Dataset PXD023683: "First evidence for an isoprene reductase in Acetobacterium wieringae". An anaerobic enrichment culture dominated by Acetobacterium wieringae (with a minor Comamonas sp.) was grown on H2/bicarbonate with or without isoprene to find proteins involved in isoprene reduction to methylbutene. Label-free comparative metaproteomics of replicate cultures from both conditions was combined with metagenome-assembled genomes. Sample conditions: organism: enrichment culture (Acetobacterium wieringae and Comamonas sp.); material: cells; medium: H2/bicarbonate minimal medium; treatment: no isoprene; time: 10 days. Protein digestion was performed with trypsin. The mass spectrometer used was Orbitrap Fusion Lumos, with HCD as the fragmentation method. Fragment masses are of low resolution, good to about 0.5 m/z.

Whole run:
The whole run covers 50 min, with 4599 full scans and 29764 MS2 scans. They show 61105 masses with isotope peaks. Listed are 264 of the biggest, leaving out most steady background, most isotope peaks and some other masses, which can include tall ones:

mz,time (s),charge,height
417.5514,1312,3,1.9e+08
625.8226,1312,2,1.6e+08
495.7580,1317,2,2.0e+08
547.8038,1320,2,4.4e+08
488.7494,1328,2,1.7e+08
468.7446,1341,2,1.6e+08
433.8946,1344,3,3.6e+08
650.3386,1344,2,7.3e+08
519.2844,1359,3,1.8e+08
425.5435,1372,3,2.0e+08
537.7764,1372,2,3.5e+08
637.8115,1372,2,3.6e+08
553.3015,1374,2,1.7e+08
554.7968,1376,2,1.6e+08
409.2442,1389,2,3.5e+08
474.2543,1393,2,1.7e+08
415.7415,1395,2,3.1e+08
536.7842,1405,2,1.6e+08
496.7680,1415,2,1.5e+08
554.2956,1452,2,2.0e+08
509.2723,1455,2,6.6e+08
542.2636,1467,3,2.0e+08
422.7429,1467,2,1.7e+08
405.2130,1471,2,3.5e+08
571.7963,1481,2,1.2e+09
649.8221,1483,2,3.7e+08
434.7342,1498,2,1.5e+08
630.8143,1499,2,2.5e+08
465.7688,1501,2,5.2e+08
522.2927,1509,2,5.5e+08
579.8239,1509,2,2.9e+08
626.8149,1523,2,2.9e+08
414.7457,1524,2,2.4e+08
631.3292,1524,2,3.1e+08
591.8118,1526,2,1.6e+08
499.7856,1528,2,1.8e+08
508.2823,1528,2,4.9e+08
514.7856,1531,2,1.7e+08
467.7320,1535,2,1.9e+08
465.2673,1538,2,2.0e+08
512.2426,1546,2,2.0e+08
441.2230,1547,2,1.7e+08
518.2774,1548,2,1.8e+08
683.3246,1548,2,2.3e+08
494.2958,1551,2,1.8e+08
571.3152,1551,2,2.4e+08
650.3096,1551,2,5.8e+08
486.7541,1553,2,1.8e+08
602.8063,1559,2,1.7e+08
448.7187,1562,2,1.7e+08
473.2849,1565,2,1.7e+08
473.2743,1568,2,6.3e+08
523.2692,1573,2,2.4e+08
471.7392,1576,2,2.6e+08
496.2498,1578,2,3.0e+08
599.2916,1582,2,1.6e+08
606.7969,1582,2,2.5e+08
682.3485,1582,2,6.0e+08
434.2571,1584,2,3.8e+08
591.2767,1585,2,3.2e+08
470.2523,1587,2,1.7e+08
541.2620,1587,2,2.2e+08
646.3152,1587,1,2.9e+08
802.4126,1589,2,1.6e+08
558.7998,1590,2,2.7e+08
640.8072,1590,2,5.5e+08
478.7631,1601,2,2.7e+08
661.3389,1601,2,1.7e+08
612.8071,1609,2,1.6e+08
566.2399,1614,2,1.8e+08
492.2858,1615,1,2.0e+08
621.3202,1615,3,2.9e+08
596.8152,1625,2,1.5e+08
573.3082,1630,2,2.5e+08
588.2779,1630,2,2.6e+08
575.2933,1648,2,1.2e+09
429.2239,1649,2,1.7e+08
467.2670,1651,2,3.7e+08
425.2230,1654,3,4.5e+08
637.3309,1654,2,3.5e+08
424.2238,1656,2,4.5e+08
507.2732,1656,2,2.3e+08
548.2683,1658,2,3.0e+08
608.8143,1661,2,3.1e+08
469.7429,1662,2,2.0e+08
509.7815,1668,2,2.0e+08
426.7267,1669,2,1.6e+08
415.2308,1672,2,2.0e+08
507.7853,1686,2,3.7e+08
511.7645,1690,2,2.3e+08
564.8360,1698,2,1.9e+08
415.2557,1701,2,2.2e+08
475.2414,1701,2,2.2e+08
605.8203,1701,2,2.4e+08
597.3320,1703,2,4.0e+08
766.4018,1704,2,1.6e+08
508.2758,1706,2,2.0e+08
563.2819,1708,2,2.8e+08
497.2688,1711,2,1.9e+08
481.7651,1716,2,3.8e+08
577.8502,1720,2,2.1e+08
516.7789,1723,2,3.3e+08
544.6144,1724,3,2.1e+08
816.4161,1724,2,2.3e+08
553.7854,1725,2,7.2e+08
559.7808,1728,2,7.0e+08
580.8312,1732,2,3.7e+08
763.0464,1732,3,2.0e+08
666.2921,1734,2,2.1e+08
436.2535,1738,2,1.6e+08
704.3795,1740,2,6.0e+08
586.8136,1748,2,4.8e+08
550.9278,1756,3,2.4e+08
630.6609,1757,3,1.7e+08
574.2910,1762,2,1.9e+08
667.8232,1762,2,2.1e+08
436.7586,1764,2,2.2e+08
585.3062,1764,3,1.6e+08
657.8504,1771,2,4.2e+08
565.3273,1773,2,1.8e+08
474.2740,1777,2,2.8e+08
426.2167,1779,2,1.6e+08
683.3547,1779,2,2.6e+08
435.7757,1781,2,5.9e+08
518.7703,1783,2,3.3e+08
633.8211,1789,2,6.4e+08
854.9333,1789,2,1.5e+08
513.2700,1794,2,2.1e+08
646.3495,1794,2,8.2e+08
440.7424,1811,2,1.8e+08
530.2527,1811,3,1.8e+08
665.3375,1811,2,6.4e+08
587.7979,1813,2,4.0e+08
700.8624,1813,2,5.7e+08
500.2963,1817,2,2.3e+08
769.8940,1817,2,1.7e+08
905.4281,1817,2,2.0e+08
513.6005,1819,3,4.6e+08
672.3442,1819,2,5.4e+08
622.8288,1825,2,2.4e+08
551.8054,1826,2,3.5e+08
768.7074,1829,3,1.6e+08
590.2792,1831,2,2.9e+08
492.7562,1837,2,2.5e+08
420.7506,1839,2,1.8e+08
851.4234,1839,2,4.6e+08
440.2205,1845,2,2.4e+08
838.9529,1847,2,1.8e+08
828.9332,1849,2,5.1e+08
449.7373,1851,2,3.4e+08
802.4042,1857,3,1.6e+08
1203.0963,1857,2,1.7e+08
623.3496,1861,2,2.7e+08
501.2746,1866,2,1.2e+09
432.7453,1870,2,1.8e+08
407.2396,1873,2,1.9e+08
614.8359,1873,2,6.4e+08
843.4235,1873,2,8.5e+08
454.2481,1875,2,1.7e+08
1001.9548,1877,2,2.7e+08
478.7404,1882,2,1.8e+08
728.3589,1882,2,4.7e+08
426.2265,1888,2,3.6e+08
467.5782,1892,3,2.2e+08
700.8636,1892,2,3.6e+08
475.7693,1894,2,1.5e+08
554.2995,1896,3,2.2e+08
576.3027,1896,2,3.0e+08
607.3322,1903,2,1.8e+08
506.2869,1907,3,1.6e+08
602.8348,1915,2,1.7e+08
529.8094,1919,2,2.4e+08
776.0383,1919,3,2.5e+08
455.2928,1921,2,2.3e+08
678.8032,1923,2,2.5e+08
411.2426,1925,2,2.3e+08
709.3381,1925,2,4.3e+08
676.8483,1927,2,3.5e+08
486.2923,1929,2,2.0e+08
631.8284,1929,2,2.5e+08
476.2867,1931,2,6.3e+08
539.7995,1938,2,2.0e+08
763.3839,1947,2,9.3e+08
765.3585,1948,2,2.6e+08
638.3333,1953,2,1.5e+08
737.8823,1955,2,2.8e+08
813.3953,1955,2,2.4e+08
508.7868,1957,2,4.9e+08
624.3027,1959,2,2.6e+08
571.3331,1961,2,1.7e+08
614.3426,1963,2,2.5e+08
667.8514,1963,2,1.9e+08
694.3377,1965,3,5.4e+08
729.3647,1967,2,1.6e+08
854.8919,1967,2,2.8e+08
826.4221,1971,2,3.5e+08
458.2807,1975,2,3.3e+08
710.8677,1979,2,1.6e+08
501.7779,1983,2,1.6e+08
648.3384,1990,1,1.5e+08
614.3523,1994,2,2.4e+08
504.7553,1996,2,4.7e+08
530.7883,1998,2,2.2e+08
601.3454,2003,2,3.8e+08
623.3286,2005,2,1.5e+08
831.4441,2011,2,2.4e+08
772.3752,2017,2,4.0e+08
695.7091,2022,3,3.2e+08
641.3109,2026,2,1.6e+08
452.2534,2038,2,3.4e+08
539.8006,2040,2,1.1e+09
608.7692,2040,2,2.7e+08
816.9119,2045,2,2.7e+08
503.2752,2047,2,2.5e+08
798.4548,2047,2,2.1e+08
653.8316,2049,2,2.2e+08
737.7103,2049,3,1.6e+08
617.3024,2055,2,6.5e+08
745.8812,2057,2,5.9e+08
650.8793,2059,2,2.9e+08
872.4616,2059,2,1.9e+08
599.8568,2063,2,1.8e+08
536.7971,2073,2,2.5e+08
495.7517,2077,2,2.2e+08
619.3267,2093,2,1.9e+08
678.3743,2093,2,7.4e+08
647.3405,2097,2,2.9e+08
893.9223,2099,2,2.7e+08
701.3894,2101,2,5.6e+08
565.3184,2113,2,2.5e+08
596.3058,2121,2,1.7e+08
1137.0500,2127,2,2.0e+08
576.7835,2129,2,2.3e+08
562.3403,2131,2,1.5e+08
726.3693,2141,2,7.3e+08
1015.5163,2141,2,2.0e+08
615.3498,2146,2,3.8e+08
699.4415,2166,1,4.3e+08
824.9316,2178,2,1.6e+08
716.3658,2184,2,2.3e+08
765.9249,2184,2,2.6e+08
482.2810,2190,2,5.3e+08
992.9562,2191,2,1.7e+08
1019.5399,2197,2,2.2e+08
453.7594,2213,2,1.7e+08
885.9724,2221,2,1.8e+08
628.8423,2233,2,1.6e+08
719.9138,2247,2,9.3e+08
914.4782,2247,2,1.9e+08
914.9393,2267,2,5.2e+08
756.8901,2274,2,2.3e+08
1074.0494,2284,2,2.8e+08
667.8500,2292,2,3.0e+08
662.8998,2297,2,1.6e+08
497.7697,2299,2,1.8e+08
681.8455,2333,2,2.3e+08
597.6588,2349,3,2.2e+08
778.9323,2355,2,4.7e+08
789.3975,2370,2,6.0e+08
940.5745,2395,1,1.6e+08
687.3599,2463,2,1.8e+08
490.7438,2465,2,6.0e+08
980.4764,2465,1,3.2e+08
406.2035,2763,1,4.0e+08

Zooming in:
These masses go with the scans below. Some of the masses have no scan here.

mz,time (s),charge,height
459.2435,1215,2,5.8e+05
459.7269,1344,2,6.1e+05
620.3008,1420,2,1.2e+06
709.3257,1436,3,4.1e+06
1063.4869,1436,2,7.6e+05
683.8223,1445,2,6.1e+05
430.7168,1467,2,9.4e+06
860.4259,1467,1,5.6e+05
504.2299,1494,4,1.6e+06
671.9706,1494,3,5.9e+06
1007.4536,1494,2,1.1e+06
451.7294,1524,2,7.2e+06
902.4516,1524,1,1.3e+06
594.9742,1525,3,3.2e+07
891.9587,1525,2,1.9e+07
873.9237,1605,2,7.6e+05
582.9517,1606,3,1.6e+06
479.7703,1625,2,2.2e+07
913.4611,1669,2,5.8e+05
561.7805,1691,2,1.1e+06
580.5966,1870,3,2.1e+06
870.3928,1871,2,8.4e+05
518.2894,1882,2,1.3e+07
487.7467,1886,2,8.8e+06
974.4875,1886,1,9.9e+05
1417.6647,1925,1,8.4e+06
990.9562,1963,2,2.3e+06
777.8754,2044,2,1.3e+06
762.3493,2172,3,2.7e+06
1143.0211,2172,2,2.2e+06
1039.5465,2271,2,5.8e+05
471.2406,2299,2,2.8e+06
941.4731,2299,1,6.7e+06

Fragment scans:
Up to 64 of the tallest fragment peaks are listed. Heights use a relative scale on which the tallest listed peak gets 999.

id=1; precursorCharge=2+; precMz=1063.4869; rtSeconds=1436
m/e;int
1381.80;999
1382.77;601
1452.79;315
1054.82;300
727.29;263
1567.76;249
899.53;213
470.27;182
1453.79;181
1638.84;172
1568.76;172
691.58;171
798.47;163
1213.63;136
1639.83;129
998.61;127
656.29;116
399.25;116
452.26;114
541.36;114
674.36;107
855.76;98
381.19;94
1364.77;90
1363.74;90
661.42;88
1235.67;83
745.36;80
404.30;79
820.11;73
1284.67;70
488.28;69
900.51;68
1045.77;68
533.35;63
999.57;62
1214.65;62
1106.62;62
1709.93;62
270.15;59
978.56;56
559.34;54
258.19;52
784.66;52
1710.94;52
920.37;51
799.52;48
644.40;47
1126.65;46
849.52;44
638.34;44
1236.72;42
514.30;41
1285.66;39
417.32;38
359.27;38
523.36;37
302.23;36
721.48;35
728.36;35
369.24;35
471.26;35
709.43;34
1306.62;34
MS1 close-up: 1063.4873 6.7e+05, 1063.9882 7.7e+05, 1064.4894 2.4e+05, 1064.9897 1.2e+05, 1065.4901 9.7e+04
Peak assignments: y4 404.30 | y5 533.35 | y6 661.42 | y7 798.47 | y8 899.53 | y9 998.61 | y10 1126.65 | y11 1213.63 | y12 1284.67 | y13 1381.80 | y13^2 691.58 | y14 1452.79 | y15 1567.76 | y15^2 784.66 | y16 1638.84 | y16^2 820.11 | y17 1709.93 | y17^2 855.76 | b4 417.32 | b5 488.28 | b6 559.34 | b7 674.36 | b8 745.36 | y2-18 258.19 | y6-17 644.40 | y13-18 1363.74 | y13-17 1364.77 | b3-18 270.15 | b4-18 399.25 | b5-18 470.27 | b6-18 541.36 | b7-18 656.29 | b8-18 or y14^2 727.29 | precursor-18^2 1054.82 | y7 isotope 799.52 | y8 isotope 900.51 | y9 isotope 999.57 | y11 isotope 1214.65 | y12 isotope 1285.66 | y13 isotope 1382.77 | y14 isotope 1453.79 | y15 isotope 1568.76 | y16 isotope 1639.83 | y17 isotope 1710.94
Putative IDs:
* EGTEAADAPASQVTHQEGAQ[+0.9840]K - 0.95

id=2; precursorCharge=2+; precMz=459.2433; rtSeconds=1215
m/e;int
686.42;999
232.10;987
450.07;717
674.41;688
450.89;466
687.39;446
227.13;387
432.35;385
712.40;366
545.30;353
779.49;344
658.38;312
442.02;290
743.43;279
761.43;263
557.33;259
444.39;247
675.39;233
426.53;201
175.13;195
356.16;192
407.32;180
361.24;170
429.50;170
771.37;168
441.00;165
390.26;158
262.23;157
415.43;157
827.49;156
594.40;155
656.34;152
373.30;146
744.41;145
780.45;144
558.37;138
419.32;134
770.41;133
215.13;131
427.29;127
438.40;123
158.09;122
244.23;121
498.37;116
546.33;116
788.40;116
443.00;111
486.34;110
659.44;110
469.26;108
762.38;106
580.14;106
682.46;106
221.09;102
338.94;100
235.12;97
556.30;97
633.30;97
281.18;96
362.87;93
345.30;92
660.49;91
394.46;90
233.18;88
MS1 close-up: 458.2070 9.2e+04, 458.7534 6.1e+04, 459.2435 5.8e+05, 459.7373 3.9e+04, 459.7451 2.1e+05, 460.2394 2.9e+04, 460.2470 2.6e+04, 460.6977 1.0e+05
Peak assignments: y1 175.13 | y2 232.10 | y3 361.24 | y4 432.35 | y5 545.30 | y6 674.41 | b2 244.23 | b3 373.30 | b4 486.34 | b5 557.33 | b6 686.42 | b7 743.43 | y2-17 215.13 | y6-18 656.34 | b2-17 227.13 | b3-17 356.16 | b4-17 469.26 | a3 345.30 | precursor-18^2 450.07 | y5 isotope 546.33 | y6 isotope 675.39 | b6 isotope 687.39 | b7 isotope 744.41
Putative IDs:
* SRELAEGR - 0.99

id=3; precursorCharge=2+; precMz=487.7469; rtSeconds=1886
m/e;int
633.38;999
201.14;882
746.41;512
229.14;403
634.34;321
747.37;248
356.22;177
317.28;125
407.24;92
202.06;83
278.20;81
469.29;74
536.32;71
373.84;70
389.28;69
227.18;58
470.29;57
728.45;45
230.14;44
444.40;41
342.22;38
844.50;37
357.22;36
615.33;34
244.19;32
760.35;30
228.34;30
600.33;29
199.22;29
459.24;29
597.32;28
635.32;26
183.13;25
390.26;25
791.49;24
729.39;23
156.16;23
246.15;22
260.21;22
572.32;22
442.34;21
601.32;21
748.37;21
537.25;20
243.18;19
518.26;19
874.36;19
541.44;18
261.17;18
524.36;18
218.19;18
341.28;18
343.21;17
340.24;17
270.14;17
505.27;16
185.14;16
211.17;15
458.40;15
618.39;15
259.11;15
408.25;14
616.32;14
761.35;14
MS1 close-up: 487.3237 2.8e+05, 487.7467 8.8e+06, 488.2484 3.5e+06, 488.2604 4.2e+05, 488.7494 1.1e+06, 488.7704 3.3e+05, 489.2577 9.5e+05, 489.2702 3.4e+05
Peak assignments: y2 278.20 | y3 407.24 | y4 536.32 | y5 633.38 | y5^2 317.28 | y6 746.41 | y6^2 373.84 | b2 229.14 | b3 342.22 | y2-18 260.21 | y3-18 389.28 | y5-18 615.33 | y6-18 728.45 | a2 201.14 | y3 isotope 408.25 | y4 isotope 537.25 | y5 isotope 634.34 | y6 isotope 747.37
Putative IDs:
* DILPEEMK - 0.90

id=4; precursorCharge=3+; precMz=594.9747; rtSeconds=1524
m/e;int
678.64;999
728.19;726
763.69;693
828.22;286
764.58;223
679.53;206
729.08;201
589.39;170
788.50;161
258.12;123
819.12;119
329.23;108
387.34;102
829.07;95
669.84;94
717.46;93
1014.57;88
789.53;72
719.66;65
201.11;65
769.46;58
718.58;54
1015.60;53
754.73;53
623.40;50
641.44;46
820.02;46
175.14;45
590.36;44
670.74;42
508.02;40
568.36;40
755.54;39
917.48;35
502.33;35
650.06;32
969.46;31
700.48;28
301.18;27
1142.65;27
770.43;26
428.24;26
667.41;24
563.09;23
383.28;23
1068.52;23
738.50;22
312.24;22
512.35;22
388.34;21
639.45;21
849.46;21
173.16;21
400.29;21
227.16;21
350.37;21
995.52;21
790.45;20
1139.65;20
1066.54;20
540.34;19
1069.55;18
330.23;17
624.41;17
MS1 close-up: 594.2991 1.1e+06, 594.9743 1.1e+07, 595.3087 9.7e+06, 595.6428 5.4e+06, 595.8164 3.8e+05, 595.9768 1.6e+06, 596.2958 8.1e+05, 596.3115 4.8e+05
Peak assignments: y1 175.14 | y3 387.34 | y4 502.33 | y5 589.39 | y6 717.46 | y7 788.50 | y8 917.48 | y9 1014.57 | y9^2 508.02 | y10 1142.65 | y11^2 650.06 | y12^2 678.64 | y13^2 728.19 | y14^2 763.69 | y15^2 828.22 | b3 258.12 | b4 329.23 | b5 428.24 | b8 769.46 | b10 995.52 | b11 1066.54 | y6-17 700.48 | y15-18^2 819.12 | b7-18 623.40 | b9-17 849.46 | a4 301.18 | a5 400.29 | y12-17^2 or y12-18^2 669.84 | y3 isotope 388.34 | y5 isotope 590.36 | y6 isotope 718.58 | y7 isotope 789.53 | y9 isotope 1015.60
Putative IDs:
* GAEAVGRQPEAQSDIVR - 0.99

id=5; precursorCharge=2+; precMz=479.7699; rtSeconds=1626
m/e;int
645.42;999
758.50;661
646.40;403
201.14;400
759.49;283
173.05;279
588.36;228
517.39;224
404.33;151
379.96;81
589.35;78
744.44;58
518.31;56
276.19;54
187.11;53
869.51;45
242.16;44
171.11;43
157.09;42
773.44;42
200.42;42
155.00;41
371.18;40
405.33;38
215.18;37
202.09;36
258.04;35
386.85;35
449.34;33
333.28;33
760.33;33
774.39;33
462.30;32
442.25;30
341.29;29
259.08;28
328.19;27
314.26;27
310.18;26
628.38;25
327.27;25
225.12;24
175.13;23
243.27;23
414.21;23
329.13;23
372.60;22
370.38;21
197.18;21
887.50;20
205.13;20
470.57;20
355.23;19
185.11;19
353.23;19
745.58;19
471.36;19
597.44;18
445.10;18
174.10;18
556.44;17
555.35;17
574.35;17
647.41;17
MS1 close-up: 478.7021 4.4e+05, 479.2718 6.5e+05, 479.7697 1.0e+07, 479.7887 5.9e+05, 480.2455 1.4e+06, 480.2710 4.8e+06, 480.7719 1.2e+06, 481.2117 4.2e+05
Peak assignments: y1 175.13 | y2 276.19 | y3 404.33 | y4 517.39 | y5 588.36 | y6 645.42 | y7 758.50 | y7^2 379.96 | y8 887.50 | b2 201.14 | b3 314.26 | b4 371.18 | b5 442.25 | b6 555.35 | y6-17 628.38 | y8-18 869.51 | b4-18 353.23 | a2 173.05 | y3 isotope 405.33 | y4 isotope 518.31 | y5 isotope 589.35 | y6 isotope 646.40 | y7 isotope 759.49
Putative IDs:
* AELGAIQTR - 0.99

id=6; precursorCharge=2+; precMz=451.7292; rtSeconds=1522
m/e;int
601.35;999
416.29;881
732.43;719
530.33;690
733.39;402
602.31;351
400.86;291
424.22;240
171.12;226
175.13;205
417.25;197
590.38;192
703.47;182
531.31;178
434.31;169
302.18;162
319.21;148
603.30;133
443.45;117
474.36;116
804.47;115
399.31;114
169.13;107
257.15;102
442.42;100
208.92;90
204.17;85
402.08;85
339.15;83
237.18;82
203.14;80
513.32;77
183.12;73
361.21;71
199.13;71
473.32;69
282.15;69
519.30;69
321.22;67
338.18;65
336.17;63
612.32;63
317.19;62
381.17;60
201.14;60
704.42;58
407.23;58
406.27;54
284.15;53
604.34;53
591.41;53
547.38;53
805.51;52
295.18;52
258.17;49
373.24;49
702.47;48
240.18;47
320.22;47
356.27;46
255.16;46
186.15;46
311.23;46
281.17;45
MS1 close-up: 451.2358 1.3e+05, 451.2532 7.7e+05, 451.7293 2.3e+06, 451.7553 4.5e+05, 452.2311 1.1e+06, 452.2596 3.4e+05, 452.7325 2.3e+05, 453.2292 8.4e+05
Peak assignments: y1 175.13 | y3 319.21 | y4 416.29 | y4^2 208.92 | y5 530.33 | y6 601.35 | y7 732.43 | b2 171.12 | b3 302.18 | b4 373.24 | y5-17 513.32 | b3-18 284.15 | y4 isotope 417.25 | y5 isotope 531.31 | y6 isotope 602.31 | y7 isotope 733.39
Putative IDs:
* GLMANPSGR - 0.99

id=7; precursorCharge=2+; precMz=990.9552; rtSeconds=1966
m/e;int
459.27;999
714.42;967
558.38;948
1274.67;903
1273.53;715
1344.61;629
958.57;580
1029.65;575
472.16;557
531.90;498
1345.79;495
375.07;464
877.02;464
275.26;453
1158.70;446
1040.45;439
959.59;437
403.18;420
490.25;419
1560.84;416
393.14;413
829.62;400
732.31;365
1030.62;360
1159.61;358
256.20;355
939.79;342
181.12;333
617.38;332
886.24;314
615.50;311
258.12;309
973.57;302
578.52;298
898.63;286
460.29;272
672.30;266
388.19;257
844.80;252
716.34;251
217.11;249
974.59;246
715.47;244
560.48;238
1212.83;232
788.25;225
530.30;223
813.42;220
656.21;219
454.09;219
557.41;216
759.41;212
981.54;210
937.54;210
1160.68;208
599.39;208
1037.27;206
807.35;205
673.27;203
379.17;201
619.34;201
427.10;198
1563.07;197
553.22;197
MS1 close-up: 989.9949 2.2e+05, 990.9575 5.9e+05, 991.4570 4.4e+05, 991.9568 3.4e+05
Peak assignments: y2 275.26 | y3 388.19 | y4 459.27 | y5 558.38 | y7 714.42 | y8 829.62 | y9 958.57 | y10 1029.65 | y11 1158.70 | y12 1273.53 | y13 1344.61 | y15 1560.84 | b2 217.11 | b3-18 256.20 | b4-18 403.18 | b5-18 490.25 | b6-18 619.34 | y4 isotope 460.29 | y7 isotope 715.47 | y9 isotope 959.59 | y10 isotope 1030.62 | y11 isotope 1159.61 | y13 isotope 1345.79
Putative IDs:
* ESGFSEADEAEDGVVALQK - 0.99

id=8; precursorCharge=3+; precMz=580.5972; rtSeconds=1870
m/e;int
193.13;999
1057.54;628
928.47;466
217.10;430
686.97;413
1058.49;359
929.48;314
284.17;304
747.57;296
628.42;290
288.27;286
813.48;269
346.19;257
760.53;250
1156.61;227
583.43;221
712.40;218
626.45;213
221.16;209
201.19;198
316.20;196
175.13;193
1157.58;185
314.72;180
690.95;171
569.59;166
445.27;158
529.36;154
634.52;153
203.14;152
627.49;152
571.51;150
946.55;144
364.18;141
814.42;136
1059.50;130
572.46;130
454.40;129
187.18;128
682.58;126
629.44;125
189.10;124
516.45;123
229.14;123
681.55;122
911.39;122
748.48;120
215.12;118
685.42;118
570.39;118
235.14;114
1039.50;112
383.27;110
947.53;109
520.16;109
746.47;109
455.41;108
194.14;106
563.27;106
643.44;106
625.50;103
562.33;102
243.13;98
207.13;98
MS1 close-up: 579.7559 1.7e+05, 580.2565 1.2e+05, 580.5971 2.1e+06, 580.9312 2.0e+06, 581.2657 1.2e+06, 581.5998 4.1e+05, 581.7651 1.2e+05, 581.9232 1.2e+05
Peak assignments: y2 284.17 | y3 383.27 | y4 454.40 | y5 583.43 | y6 712.40 | y7 813.48 | y8 928.47 | y9 1057.54 | y9^2 529.36 | y10 1156.61 | y11^2 643.44 | y12^2 686.97 | y13^2 760.53 | b2 221.16 | b2-18 203.14 | a2 193.13 | y7 isotope 814.42 | y8 isotope 929.48 | y9 isotope 1058.49
Putative IDs:
* GYFSEVEDTEEAVHK - 0.99

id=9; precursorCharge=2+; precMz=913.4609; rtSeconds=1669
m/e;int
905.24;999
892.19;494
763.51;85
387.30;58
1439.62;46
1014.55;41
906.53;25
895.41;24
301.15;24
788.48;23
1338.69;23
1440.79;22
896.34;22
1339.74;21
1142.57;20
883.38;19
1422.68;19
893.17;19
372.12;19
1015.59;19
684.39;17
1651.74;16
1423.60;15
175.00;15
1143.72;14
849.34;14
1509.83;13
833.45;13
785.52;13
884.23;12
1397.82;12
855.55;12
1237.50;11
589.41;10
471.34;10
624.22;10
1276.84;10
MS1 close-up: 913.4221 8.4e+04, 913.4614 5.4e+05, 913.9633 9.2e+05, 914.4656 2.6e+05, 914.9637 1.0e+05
Compared with scan 4, the neutral mass is about 43.00 Da heavier. Shared peaks include that scan's y3, y5, y7, y9 and y14^2. Moved by the same mass: scan 4's b3 to 301.15, b4 to 372.12.
Peak assignments: y3 387.30 | y5 589.41 | y7 788.48 | y9 1014.55 | y14^2 763.51 | b3 301.15 | b4 372.12 | b7 684.39 | b14 1439.62 | y12-17 1338.69 | y9 isotope 1015.59 | y12-17 isotope 1339.74 | b14 isotope 1440.79
Putative IDs:
* [+43.0058]-GAEAVGRQPEAQSDIVR - 0.75

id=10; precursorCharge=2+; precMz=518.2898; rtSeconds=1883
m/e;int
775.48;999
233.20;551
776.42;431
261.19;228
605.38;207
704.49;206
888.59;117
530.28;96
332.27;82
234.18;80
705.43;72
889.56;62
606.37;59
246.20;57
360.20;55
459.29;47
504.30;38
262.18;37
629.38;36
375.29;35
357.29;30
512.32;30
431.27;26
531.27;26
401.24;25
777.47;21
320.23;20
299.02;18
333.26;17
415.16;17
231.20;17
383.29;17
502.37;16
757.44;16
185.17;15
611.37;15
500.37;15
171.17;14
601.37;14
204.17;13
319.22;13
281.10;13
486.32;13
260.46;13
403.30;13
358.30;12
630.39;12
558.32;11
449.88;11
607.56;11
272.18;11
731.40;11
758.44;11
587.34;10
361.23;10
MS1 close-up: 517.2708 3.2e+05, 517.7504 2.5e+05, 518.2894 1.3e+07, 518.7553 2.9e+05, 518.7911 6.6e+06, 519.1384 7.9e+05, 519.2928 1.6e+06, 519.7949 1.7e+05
Peak assignments: y2 246.20 | y3 375.29 | y4 504.30 | y5 605.38 | y6 704.49 | y7 775.48 | y8 888.59 | b2 261.19 | b3 332.27 | b4 431.27 | b8 889.56 | y3-18 357.29 | a2 233.20 | y5 isotope 606.37 | y6 isotope 705.43 | y7 isotope 776.42
Putative IDs:
* FLAVTEEVK - 0.99

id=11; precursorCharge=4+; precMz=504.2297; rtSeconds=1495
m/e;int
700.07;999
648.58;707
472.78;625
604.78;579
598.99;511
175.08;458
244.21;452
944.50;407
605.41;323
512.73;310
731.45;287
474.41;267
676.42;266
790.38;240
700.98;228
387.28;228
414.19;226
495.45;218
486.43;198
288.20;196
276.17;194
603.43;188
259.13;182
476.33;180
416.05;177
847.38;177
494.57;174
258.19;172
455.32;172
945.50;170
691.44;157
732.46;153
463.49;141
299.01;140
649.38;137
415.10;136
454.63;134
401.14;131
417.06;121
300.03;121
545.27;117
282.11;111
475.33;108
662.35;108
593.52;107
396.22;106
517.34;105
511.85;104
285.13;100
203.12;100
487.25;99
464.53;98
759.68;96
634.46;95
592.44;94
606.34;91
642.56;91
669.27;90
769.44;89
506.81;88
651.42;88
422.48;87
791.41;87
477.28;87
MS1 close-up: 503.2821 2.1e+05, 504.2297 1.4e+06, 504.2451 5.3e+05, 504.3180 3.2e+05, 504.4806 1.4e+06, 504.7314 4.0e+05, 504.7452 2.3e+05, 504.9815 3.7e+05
Peak assignments: y2 276.17 | y4 476.33 | y5 605.41 | y6 676.42 | y7 790.38 | y8 847.38 | y9 944.50 | y9^2 472.78 | y12^2 651.42 | y13^2 700.07 | y14^3 512.73 | y16^3 604.78 | y17^3 648.58 | b2 203.12 | y2-18 258.19 | y3-18 387.28 | a2 175.08 | y5 isotope 606.34 | y7 isotope 791.41 | y9 isotope 945.50
Putative IDs:
* AMEFHPDKNPGNAEAEEK - 0.99

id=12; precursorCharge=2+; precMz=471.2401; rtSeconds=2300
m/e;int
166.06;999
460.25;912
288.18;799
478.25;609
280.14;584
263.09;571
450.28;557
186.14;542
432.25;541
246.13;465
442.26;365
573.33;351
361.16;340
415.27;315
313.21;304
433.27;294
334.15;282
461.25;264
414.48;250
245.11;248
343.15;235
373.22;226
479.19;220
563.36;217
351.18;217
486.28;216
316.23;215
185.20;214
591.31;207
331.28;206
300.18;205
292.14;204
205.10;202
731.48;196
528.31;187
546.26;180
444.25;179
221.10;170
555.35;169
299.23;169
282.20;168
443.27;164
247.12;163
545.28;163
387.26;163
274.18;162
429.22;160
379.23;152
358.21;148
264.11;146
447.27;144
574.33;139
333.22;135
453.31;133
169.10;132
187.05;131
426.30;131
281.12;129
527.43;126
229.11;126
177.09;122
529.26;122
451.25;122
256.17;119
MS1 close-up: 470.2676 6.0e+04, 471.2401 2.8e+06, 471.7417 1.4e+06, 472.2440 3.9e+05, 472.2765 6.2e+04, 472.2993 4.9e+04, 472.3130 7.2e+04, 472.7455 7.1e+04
Peak assignments: y1 166.06 | y2 280.14 | y3 351.18 | y5 563.36 | b2 205.10 | b3 292.14 | b4 379.23 | b5 478.25 | b6 591.31 | y3-18 333.22 | y3-17 334.15 | y4-17 447.27 | y5-17 546.26 | b3-18 274.18 | b4-18 361.16 | b5-18 460.25 | b6-18 573.33 | a2 177.09 | b5-18 isotope 461.25 | b5 isotope 479.19 | b6-18 isotope 574.33
Putative IDs:
* FGSSVIANF - 0.99

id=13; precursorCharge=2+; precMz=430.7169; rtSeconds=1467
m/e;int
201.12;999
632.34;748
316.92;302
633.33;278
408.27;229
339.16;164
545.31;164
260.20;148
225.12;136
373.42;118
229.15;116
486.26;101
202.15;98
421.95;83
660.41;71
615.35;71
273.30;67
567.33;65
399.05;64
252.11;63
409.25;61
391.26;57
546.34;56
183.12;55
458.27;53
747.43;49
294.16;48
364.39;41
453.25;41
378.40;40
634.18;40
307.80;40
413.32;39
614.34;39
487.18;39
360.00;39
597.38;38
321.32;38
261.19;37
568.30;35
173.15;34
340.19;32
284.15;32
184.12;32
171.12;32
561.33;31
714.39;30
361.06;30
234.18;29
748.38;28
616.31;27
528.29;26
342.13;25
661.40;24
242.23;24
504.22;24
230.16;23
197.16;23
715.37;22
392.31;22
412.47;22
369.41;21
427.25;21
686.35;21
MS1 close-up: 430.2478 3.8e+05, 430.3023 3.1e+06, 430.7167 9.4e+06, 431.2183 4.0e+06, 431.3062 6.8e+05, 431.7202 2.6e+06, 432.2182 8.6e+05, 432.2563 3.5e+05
Peak assignments: y2 294.16 | y3 408.27 | y4 545.31 | y5 632.34 | y5^2 316.92 | y6^2 373.42 | b2 229.15 | b4 453.25 | b5 567.33 | b6 714.39 | y3-17 391.26 | y4-17 528.29 | y5-18 614.34 | y5-17 615.35 | a2 201.12 | precursor-18^2 421.95 | y3 isotope 409.25 | y4 isotope 546.34 | y5-17 isotope 616.31 | y5 isotope 633.33
Putative IDs:
* DLSHNFK - 0.95

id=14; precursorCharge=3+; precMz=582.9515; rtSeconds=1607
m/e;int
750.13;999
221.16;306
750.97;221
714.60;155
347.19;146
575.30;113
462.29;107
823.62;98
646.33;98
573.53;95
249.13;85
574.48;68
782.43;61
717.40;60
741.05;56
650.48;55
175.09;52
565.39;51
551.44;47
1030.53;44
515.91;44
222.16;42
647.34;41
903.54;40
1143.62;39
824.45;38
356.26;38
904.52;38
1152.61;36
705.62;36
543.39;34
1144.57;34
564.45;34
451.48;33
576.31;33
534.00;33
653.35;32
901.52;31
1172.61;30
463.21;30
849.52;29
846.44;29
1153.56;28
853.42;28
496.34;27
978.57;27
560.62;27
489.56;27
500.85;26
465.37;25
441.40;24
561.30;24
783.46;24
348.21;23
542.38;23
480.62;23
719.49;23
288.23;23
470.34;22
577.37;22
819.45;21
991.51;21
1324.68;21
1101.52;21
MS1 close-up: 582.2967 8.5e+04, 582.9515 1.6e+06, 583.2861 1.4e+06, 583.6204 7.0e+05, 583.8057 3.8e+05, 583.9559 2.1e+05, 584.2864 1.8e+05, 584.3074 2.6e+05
Peak assignments: y1 175.09 | y3 347.19 | y4 462.29 | y5 575.30 | y5^2 288.23 | y6 646.33 | y7 717.40 | y8 846.44 | y11 1143.62 | y12^2 650.48 | y13^2 714.60 | y14^2 750.13 | y15^2 823.62 | b2 249.13 | b8 901.52 | b8^2 451.48 | b9 1030.53 | b9^2 515.91 | b10 1101.52 | b10^2 551.44 | b11 1172.61 | a2 221.16 | y4 isotope 463.21 | y6 isotope 647.34 | y11 isotope 1144.57
Putative IDs:
* TFAQRPAEEAAIDGDR - 0.99

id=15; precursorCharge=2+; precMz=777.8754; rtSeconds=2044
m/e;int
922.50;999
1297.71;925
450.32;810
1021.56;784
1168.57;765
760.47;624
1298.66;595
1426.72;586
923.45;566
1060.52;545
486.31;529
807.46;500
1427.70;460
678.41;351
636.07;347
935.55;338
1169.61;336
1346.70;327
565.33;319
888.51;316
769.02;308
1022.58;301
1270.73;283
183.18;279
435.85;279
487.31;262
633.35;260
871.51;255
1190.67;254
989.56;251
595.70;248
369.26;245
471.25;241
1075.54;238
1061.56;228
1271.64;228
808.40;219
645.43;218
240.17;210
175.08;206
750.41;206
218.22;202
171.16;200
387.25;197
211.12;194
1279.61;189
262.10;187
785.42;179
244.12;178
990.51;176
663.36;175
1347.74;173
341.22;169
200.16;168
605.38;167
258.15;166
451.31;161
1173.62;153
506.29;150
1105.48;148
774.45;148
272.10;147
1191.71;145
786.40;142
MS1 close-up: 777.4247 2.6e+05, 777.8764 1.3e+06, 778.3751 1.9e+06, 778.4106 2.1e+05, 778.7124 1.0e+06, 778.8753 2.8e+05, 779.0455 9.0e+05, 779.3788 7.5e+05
Peak assignments: y1 175.08 | y4 450.32 | y5 565.33 | y6 678.41 | y7 807.46 | y8 922.50 | y9 1021.56 | y10 1168.57 | y11 1297.71 | y12 1426.72 | b2 258.15 | b3 387.25 | b5 633.35 | b9 1105.48 | y11-18 1279.61 | b2-18 240.17 | b3-18 369.26 | a4 506.29 | a5 605.38 | precursor-18^2 769.02 | y4 isotope 451.31 | y7 isotope 808.40 | y8 isotope 923.45 | y9 isotope 1022.58 | y10 isotope 1169.61 | y11 isotope 1298.66 | y12 isotope 1427.70
Putative IDs:
* KEEFVDEIDGFAR - 0.99

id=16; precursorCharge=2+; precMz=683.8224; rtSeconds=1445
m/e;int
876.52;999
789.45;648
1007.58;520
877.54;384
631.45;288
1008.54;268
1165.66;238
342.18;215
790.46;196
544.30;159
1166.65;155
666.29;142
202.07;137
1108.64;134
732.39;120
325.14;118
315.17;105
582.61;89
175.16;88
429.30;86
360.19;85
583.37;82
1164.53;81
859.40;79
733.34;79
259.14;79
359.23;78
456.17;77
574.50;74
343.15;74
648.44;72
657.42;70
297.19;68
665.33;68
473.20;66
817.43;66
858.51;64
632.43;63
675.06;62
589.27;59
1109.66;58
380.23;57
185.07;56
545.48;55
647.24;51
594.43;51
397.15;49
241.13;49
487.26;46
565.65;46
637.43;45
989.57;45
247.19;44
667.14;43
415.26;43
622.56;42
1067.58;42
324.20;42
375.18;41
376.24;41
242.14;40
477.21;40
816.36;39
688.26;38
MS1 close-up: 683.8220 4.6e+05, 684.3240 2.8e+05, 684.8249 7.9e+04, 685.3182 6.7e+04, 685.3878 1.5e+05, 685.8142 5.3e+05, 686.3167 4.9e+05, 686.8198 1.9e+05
Peak assignments: y1 175.16 | y3 359.23 | y4 487.26 | y5 544.30 | y6 631.45 | y7 732.39 | y8 789.45 | y9 876.52 | y10 1007.58 | y11 1108.64 | y12 1165.66 | b2 202.07 | b3 259.14 | b4 360.19 | y9-18 858.51 | y9-17 859.40 | y10-18 989.57 | b2-17 185.07 | b3-18 241.13 | b4-18 342.18 | b5-18 473.20 | precursor-18^2 675.06 | y5 isotope 545.48 | y6 isotope 632.43 | y8 isotope 790.46 | y9 isotope 877.54 | y11 isotope 1109.66 | y12 isotope 1166.65
Putative IDs:
* SNGTMSGTSGQALR - 0.99

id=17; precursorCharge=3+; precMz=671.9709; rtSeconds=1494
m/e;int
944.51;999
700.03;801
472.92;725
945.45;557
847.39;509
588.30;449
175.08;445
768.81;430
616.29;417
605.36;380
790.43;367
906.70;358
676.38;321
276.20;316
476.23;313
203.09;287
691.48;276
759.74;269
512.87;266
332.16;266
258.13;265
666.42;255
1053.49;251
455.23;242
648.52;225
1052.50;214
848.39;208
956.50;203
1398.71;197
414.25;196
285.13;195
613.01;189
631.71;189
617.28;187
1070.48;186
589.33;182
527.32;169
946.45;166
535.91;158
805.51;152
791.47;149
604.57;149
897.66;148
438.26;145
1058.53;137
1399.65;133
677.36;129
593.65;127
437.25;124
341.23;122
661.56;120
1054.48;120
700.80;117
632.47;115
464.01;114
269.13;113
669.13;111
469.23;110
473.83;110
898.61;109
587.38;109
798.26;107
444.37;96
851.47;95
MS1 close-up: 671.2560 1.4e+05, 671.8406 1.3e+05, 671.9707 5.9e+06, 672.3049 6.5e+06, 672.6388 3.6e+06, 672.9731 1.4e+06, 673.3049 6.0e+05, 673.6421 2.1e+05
Same neutral mass as scan 11, in a different charge state and at about the same time. Recurring here: scan 11's y6, y7, y8, y9, y9^2, y13^2, y14^3 and y17^3.
Peak assignments: y2 276.20 | y4 476.23 | y5 605.36 | y6 676.38 | y7 790.43 | y8 847.39 | y9 944.51 | y9^2 472.92 | y10 1058.53 | y13 1398.71 | y13^2 700.03 | y14^2 768.81 | y14^3 512.87 | y16^2 906.70 | y17^3 648.52 | b2 203.09 | b3 332.16 | b5 616.29 | b8 956.50 | b9 1070.48 | b9^2 535.91 | b11^2 613.01 | b15^2 805.51 | y5-18 587.38 | b9-18 1052.50 | b9-17 1053.49 | a2 175.08 | y5-17 or a5 588.30 | b5 isotope 617.28 | y6 isotope 677.36 | y7 isotope 791.47 | y8 isotope 848.39 | y9 isotope 945.45 | b9-17 isotope 1054.48 | y13 isotope 1399.65
Putative IDs:
* AMEFHPDKNPGNAEAEEK - 0.99

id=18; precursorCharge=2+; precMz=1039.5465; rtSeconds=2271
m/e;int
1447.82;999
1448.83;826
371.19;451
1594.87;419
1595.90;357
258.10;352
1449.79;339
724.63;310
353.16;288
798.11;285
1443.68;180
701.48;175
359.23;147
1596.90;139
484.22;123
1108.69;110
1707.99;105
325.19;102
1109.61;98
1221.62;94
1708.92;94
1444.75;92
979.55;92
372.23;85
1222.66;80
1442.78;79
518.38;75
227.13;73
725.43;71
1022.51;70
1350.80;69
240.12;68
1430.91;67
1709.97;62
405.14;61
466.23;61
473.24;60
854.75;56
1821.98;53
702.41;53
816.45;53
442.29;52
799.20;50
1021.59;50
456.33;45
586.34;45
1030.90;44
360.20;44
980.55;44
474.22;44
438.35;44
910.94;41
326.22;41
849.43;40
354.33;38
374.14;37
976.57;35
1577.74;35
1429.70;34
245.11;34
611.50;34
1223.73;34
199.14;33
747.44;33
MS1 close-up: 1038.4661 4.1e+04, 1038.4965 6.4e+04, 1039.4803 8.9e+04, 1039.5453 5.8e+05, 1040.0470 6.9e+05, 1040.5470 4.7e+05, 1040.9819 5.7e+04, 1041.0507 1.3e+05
Peak assignments: y3 359.23 | y6 701.48 | y7 816.45 | y8 979.55 | y9 1108.69 | y10 1221.62 | y10^2 611.50 | y11 1350.80 | y12 1447.82 | y12^2 724.63 | y13 1594.87 | y13^2 798.11 | y14 1707.99 | y15^2 910.94 | b2 258.10 | b3 371.19 | b4 484.22 | y12-18 1429.70 | y13-17 1577.74 | b2-18 240.12 | b3-18 353.16 | b4-18 466.23 | y3 isotope 360.20 | b3 isotope 372.23 | y6 isotope 702.41 | y8 isotope 980.55 | y9 isotope 1109.61 | y10 isotope 1222.66 | y12 isotope 1448.83 | y13 isotope 1595.90 | y14 isotope 1708.92
Putative IDs:
* EQIIFPEIEYDKVDALR - 0.99

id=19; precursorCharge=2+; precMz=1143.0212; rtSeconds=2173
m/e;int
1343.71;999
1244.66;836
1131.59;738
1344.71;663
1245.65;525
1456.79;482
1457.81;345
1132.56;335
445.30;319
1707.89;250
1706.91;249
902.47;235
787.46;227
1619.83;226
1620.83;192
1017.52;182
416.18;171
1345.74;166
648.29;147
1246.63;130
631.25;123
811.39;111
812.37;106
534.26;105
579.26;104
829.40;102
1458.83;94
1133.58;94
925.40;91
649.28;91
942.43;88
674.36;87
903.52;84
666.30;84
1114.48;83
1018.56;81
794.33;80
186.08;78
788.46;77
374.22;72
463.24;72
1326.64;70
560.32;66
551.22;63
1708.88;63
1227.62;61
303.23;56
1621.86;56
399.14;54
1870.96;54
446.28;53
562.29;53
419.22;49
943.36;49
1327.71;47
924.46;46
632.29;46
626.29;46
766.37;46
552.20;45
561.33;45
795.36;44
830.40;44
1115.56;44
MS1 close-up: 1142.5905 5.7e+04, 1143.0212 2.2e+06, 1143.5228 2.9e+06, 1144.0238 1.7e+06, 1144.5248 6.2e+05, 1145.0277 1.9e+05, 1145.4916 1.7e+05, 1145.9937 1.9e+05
Peak assignments: y2 303.23 | y3 374.22 | y4 445.30 | y5 560.32 | y6 674.36 | y7 787.46 | y8 902.47 | y9 1017.52 | y10 1131.59 | y11 1244.66 | y12 1343.71 | y13 1456.79 | y14 1619.83 | y15 1706.91 | b2 186.08 | b4 416.18 | b5 579.26 | b6 666.30 | b7 829.40 | b8 942.43 | y10-17 1114.48 | y11-17 1227.62 | y12-17 1326.64 | b4-17 399.14 | b5-17 562.29 | b6-18 648.29 | b7-18 811.39 | b8-18 924.46 | b8-17 925.40 | a5 551.22 | y4 isotope 446.28 | y7 isotope 788.46 | b7 isotope 830.40 | y8 isotope 903.52 | b8 isotope 943.36 | y9 isotope 1018.56 | y10-17 isotope 1115.56 | y10 isotope 1132.56 | y11 isotope 1245.65 | y12-17 isotope 1327.71 | y12 isotope 1344.71 | y13 isotope 1457.81 | y14 isotope 1620.83 | y15 isotope 1707.89
Putative IDs:
* NADDYSYIVINDDLNDAAQR - 0.99

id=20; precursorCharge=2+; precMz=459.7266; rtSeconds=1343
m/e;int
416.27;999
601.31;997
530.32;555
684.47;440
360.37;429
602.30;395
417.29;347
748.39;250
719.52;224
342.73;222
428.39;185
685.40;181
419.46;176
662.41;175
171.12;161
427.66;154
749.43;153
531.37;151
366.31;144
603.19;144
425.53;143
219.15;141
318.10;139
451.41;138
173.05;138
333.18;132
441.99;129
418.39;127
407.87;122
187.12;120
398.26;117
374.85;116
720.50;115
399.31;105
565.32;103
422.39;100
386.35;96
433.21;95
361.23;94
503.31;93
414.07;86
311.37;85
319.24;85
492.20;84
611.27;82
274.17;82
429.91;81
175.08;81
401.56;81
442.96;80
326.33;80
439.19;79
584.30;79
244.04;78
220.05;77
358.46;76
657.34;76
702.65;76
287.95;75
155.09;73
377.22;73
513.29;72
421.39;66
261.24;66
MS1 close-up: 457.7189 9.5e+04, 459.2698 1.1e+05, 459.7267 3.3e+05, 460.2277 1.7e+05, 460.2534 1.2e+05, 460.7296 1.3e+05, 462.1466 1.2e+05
Against scan 6, the neutral mass is about 15.99 Da heavier. The peaks in common include that scan's b2, y1, y3, y4, y5 and y6. Moved by the same mass: scan 6's b3 to 318.10, y7 to 748.39.
Peak assignments: y1 175.08 | y3 319.24 | y4 416.27 | y5 530.32 | y6 601.31 | y7 748.39 | y7^2 374.85 | b2 171.12 | b3 318.10 | b5 503.31 | y4-18 398.26 | y5-17 513.29 | y6-17 584.30 | y4 isotope 417.29 | y5 isotope 531.37 | y6 isotope 602.30 | y7 isotope 749.43
Putative IDs:
* GLM[+15.9949]ANPSGR - 0.99

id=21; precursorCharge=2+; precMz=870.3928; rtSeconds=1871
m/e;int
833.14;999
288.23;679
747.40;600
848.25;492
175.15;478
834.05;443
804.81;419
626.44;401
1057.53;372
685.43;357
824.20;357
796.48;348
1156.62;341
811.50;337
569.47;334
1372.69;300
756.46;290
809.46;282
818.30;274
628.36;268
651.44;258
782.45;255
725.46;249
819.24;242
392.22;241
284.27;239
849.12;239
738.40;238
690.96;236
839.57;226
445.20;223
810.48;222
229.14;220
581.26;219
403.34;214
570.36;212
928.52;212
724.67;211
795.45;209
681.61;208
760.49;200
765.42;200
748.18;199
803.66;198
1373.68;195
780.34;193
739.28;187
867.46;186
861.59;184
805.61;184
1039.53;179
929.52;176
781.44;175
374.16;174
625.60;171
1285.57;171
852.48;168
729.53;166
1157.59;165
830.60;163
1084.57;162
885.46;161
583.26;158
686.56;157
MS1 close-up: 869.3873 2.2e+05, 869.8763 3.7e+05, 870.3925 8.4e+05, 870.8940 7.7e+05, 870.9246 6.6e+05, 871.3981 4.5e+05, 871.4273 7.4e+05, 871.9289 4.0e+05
The same neutral mass as scan 8, at another charge and at about the same time. Shared peaks include that scan's y2, y5, y8, y9, y10 and y13^2.
Peak assignments: y2 284.27 | y5 583.26 | y8 928.52 | y9 1057.53 | y10 1156.62 | y11 1285.57 | y12 1372.69 | y13^2 760.49 | y9-18 1039.53 | precursor-18^2 861.59 | y12 isotope 1373.68
Putative IDs:
* GYFSEVEDTEEAVHK - 0.99

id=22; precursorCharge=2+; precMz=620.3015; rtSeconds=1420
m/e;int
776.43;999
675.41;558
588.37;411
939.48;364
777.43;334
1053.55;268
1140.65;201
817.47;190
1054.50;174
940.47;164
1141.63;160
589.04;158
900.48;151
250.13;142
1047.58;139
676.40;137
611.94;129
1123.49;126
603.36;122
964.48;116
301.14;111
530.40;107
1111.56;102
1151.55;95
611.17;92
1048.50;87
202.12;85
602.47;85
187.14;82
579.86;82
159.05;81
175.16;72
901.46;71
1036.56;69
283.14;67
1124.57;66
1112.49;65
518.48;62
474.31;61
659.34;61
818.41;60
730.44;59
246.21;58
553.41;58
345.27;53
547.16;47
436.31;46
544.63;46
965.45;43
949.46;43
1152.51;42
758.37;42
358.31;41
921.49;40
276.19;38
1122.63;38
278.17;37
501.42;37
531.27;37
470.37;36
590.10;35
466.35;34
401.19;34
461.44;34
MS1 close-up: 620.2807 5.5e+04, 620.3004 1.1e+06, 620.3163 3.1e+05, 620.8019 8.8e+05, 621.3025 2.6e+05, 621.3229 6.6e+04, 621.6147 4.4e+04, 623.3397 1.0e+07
Peak assignments: y1 175.16 | y2 246.21 | y3 345.27 | y4 474.31 | y5 588.37 | y6 675.41 | y7 776.43 | y8 939.48 | y8^2 470.37 | y9 1053.55 | y10 1140.65 | b2 187.14 | b3 301.14 | y7-18 758.37 | y8-18 921.49 | y9-17 1036.56 | y10-18 1122.63 | y10-17 1123.49 | b3-18 283.14 | b10-18 1047.58 | a2 159.05 | a4 436.31 | precursor-18^2 611.17 | y6 isotope 676.40 | y7 isotope 777.43 | y8 isotope 940.47 | y9 isotope 1054.50 | y10-17 isotope 1124.57 | y10 isotope 1141.63
Putative IDs:
* VSNYTSNEVAR - 0.99

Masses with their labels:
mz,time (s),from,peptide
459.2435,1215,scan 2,SRELAEGR
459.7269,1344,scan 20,GLM[+15.9949]ANPSGR
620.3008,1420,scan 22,VSNYTSNEVAR
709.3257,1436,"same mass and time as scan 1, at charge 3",EGTEAADAPASQVTHQEGAQ[+0.9840]K
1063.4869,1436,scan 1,EGTEAADAPASQVTHQEGAQ[+0.9840]K
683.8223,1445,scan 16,SNGTMSGTSGQALR
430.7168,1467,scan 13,DLSHNFK
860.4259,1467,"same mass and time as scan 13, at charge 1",DLSHNFK
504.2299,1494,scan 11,AMEFHPDKNPGNAEAEEK
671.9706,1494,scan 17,AMEFHPDKNPGNAEAEEK
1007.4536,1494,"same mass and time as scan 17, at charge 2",AMEFHPDKNPGNAEAEEK
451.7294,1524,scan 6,GLMANPSGR
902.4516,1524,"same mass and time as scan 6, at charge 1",GLMANPSGR
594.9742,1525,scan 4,GAEAVGRQPEAQSDIVR
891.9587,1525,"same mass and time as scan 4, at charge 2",GAEAVGRQPEAQSDIVR
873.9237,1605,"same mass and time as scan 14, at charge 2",TFAQRPAEEAAIDGDR
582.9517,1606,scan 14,TFAQRPAEEAAIDGDR
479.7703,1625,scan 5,AELGAIQTR
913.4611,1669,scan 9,[+43.0058]-GAEAVGRQPEAQSDIVR (uncertain)
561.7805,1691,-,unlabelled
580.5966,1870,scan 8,GYFSEVEDTEEAVHK
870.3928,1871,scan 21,GYFSEVEDTEEAVHK
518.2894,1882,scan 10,FLAVTEEVK
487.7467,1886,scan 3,DILPEEMK
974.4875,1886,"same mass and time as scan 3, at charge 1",DILPEEMK
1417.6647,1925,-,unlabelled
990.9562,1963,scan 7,ESGFSEADEAEDGVVALQK
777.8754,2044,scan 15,KEEFVDEIDGFAR
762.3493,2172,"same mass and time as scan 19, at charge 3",NADDYSYIVINDDLNDAAQR
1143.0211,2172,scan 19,NADDYSYIVINDDLNDAAQR
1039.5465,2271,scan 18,EQIIFPEIEYDKVDALR
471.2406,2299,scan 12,FGSSVIANF
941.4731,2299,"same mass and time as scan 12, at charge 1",FGSSVIANF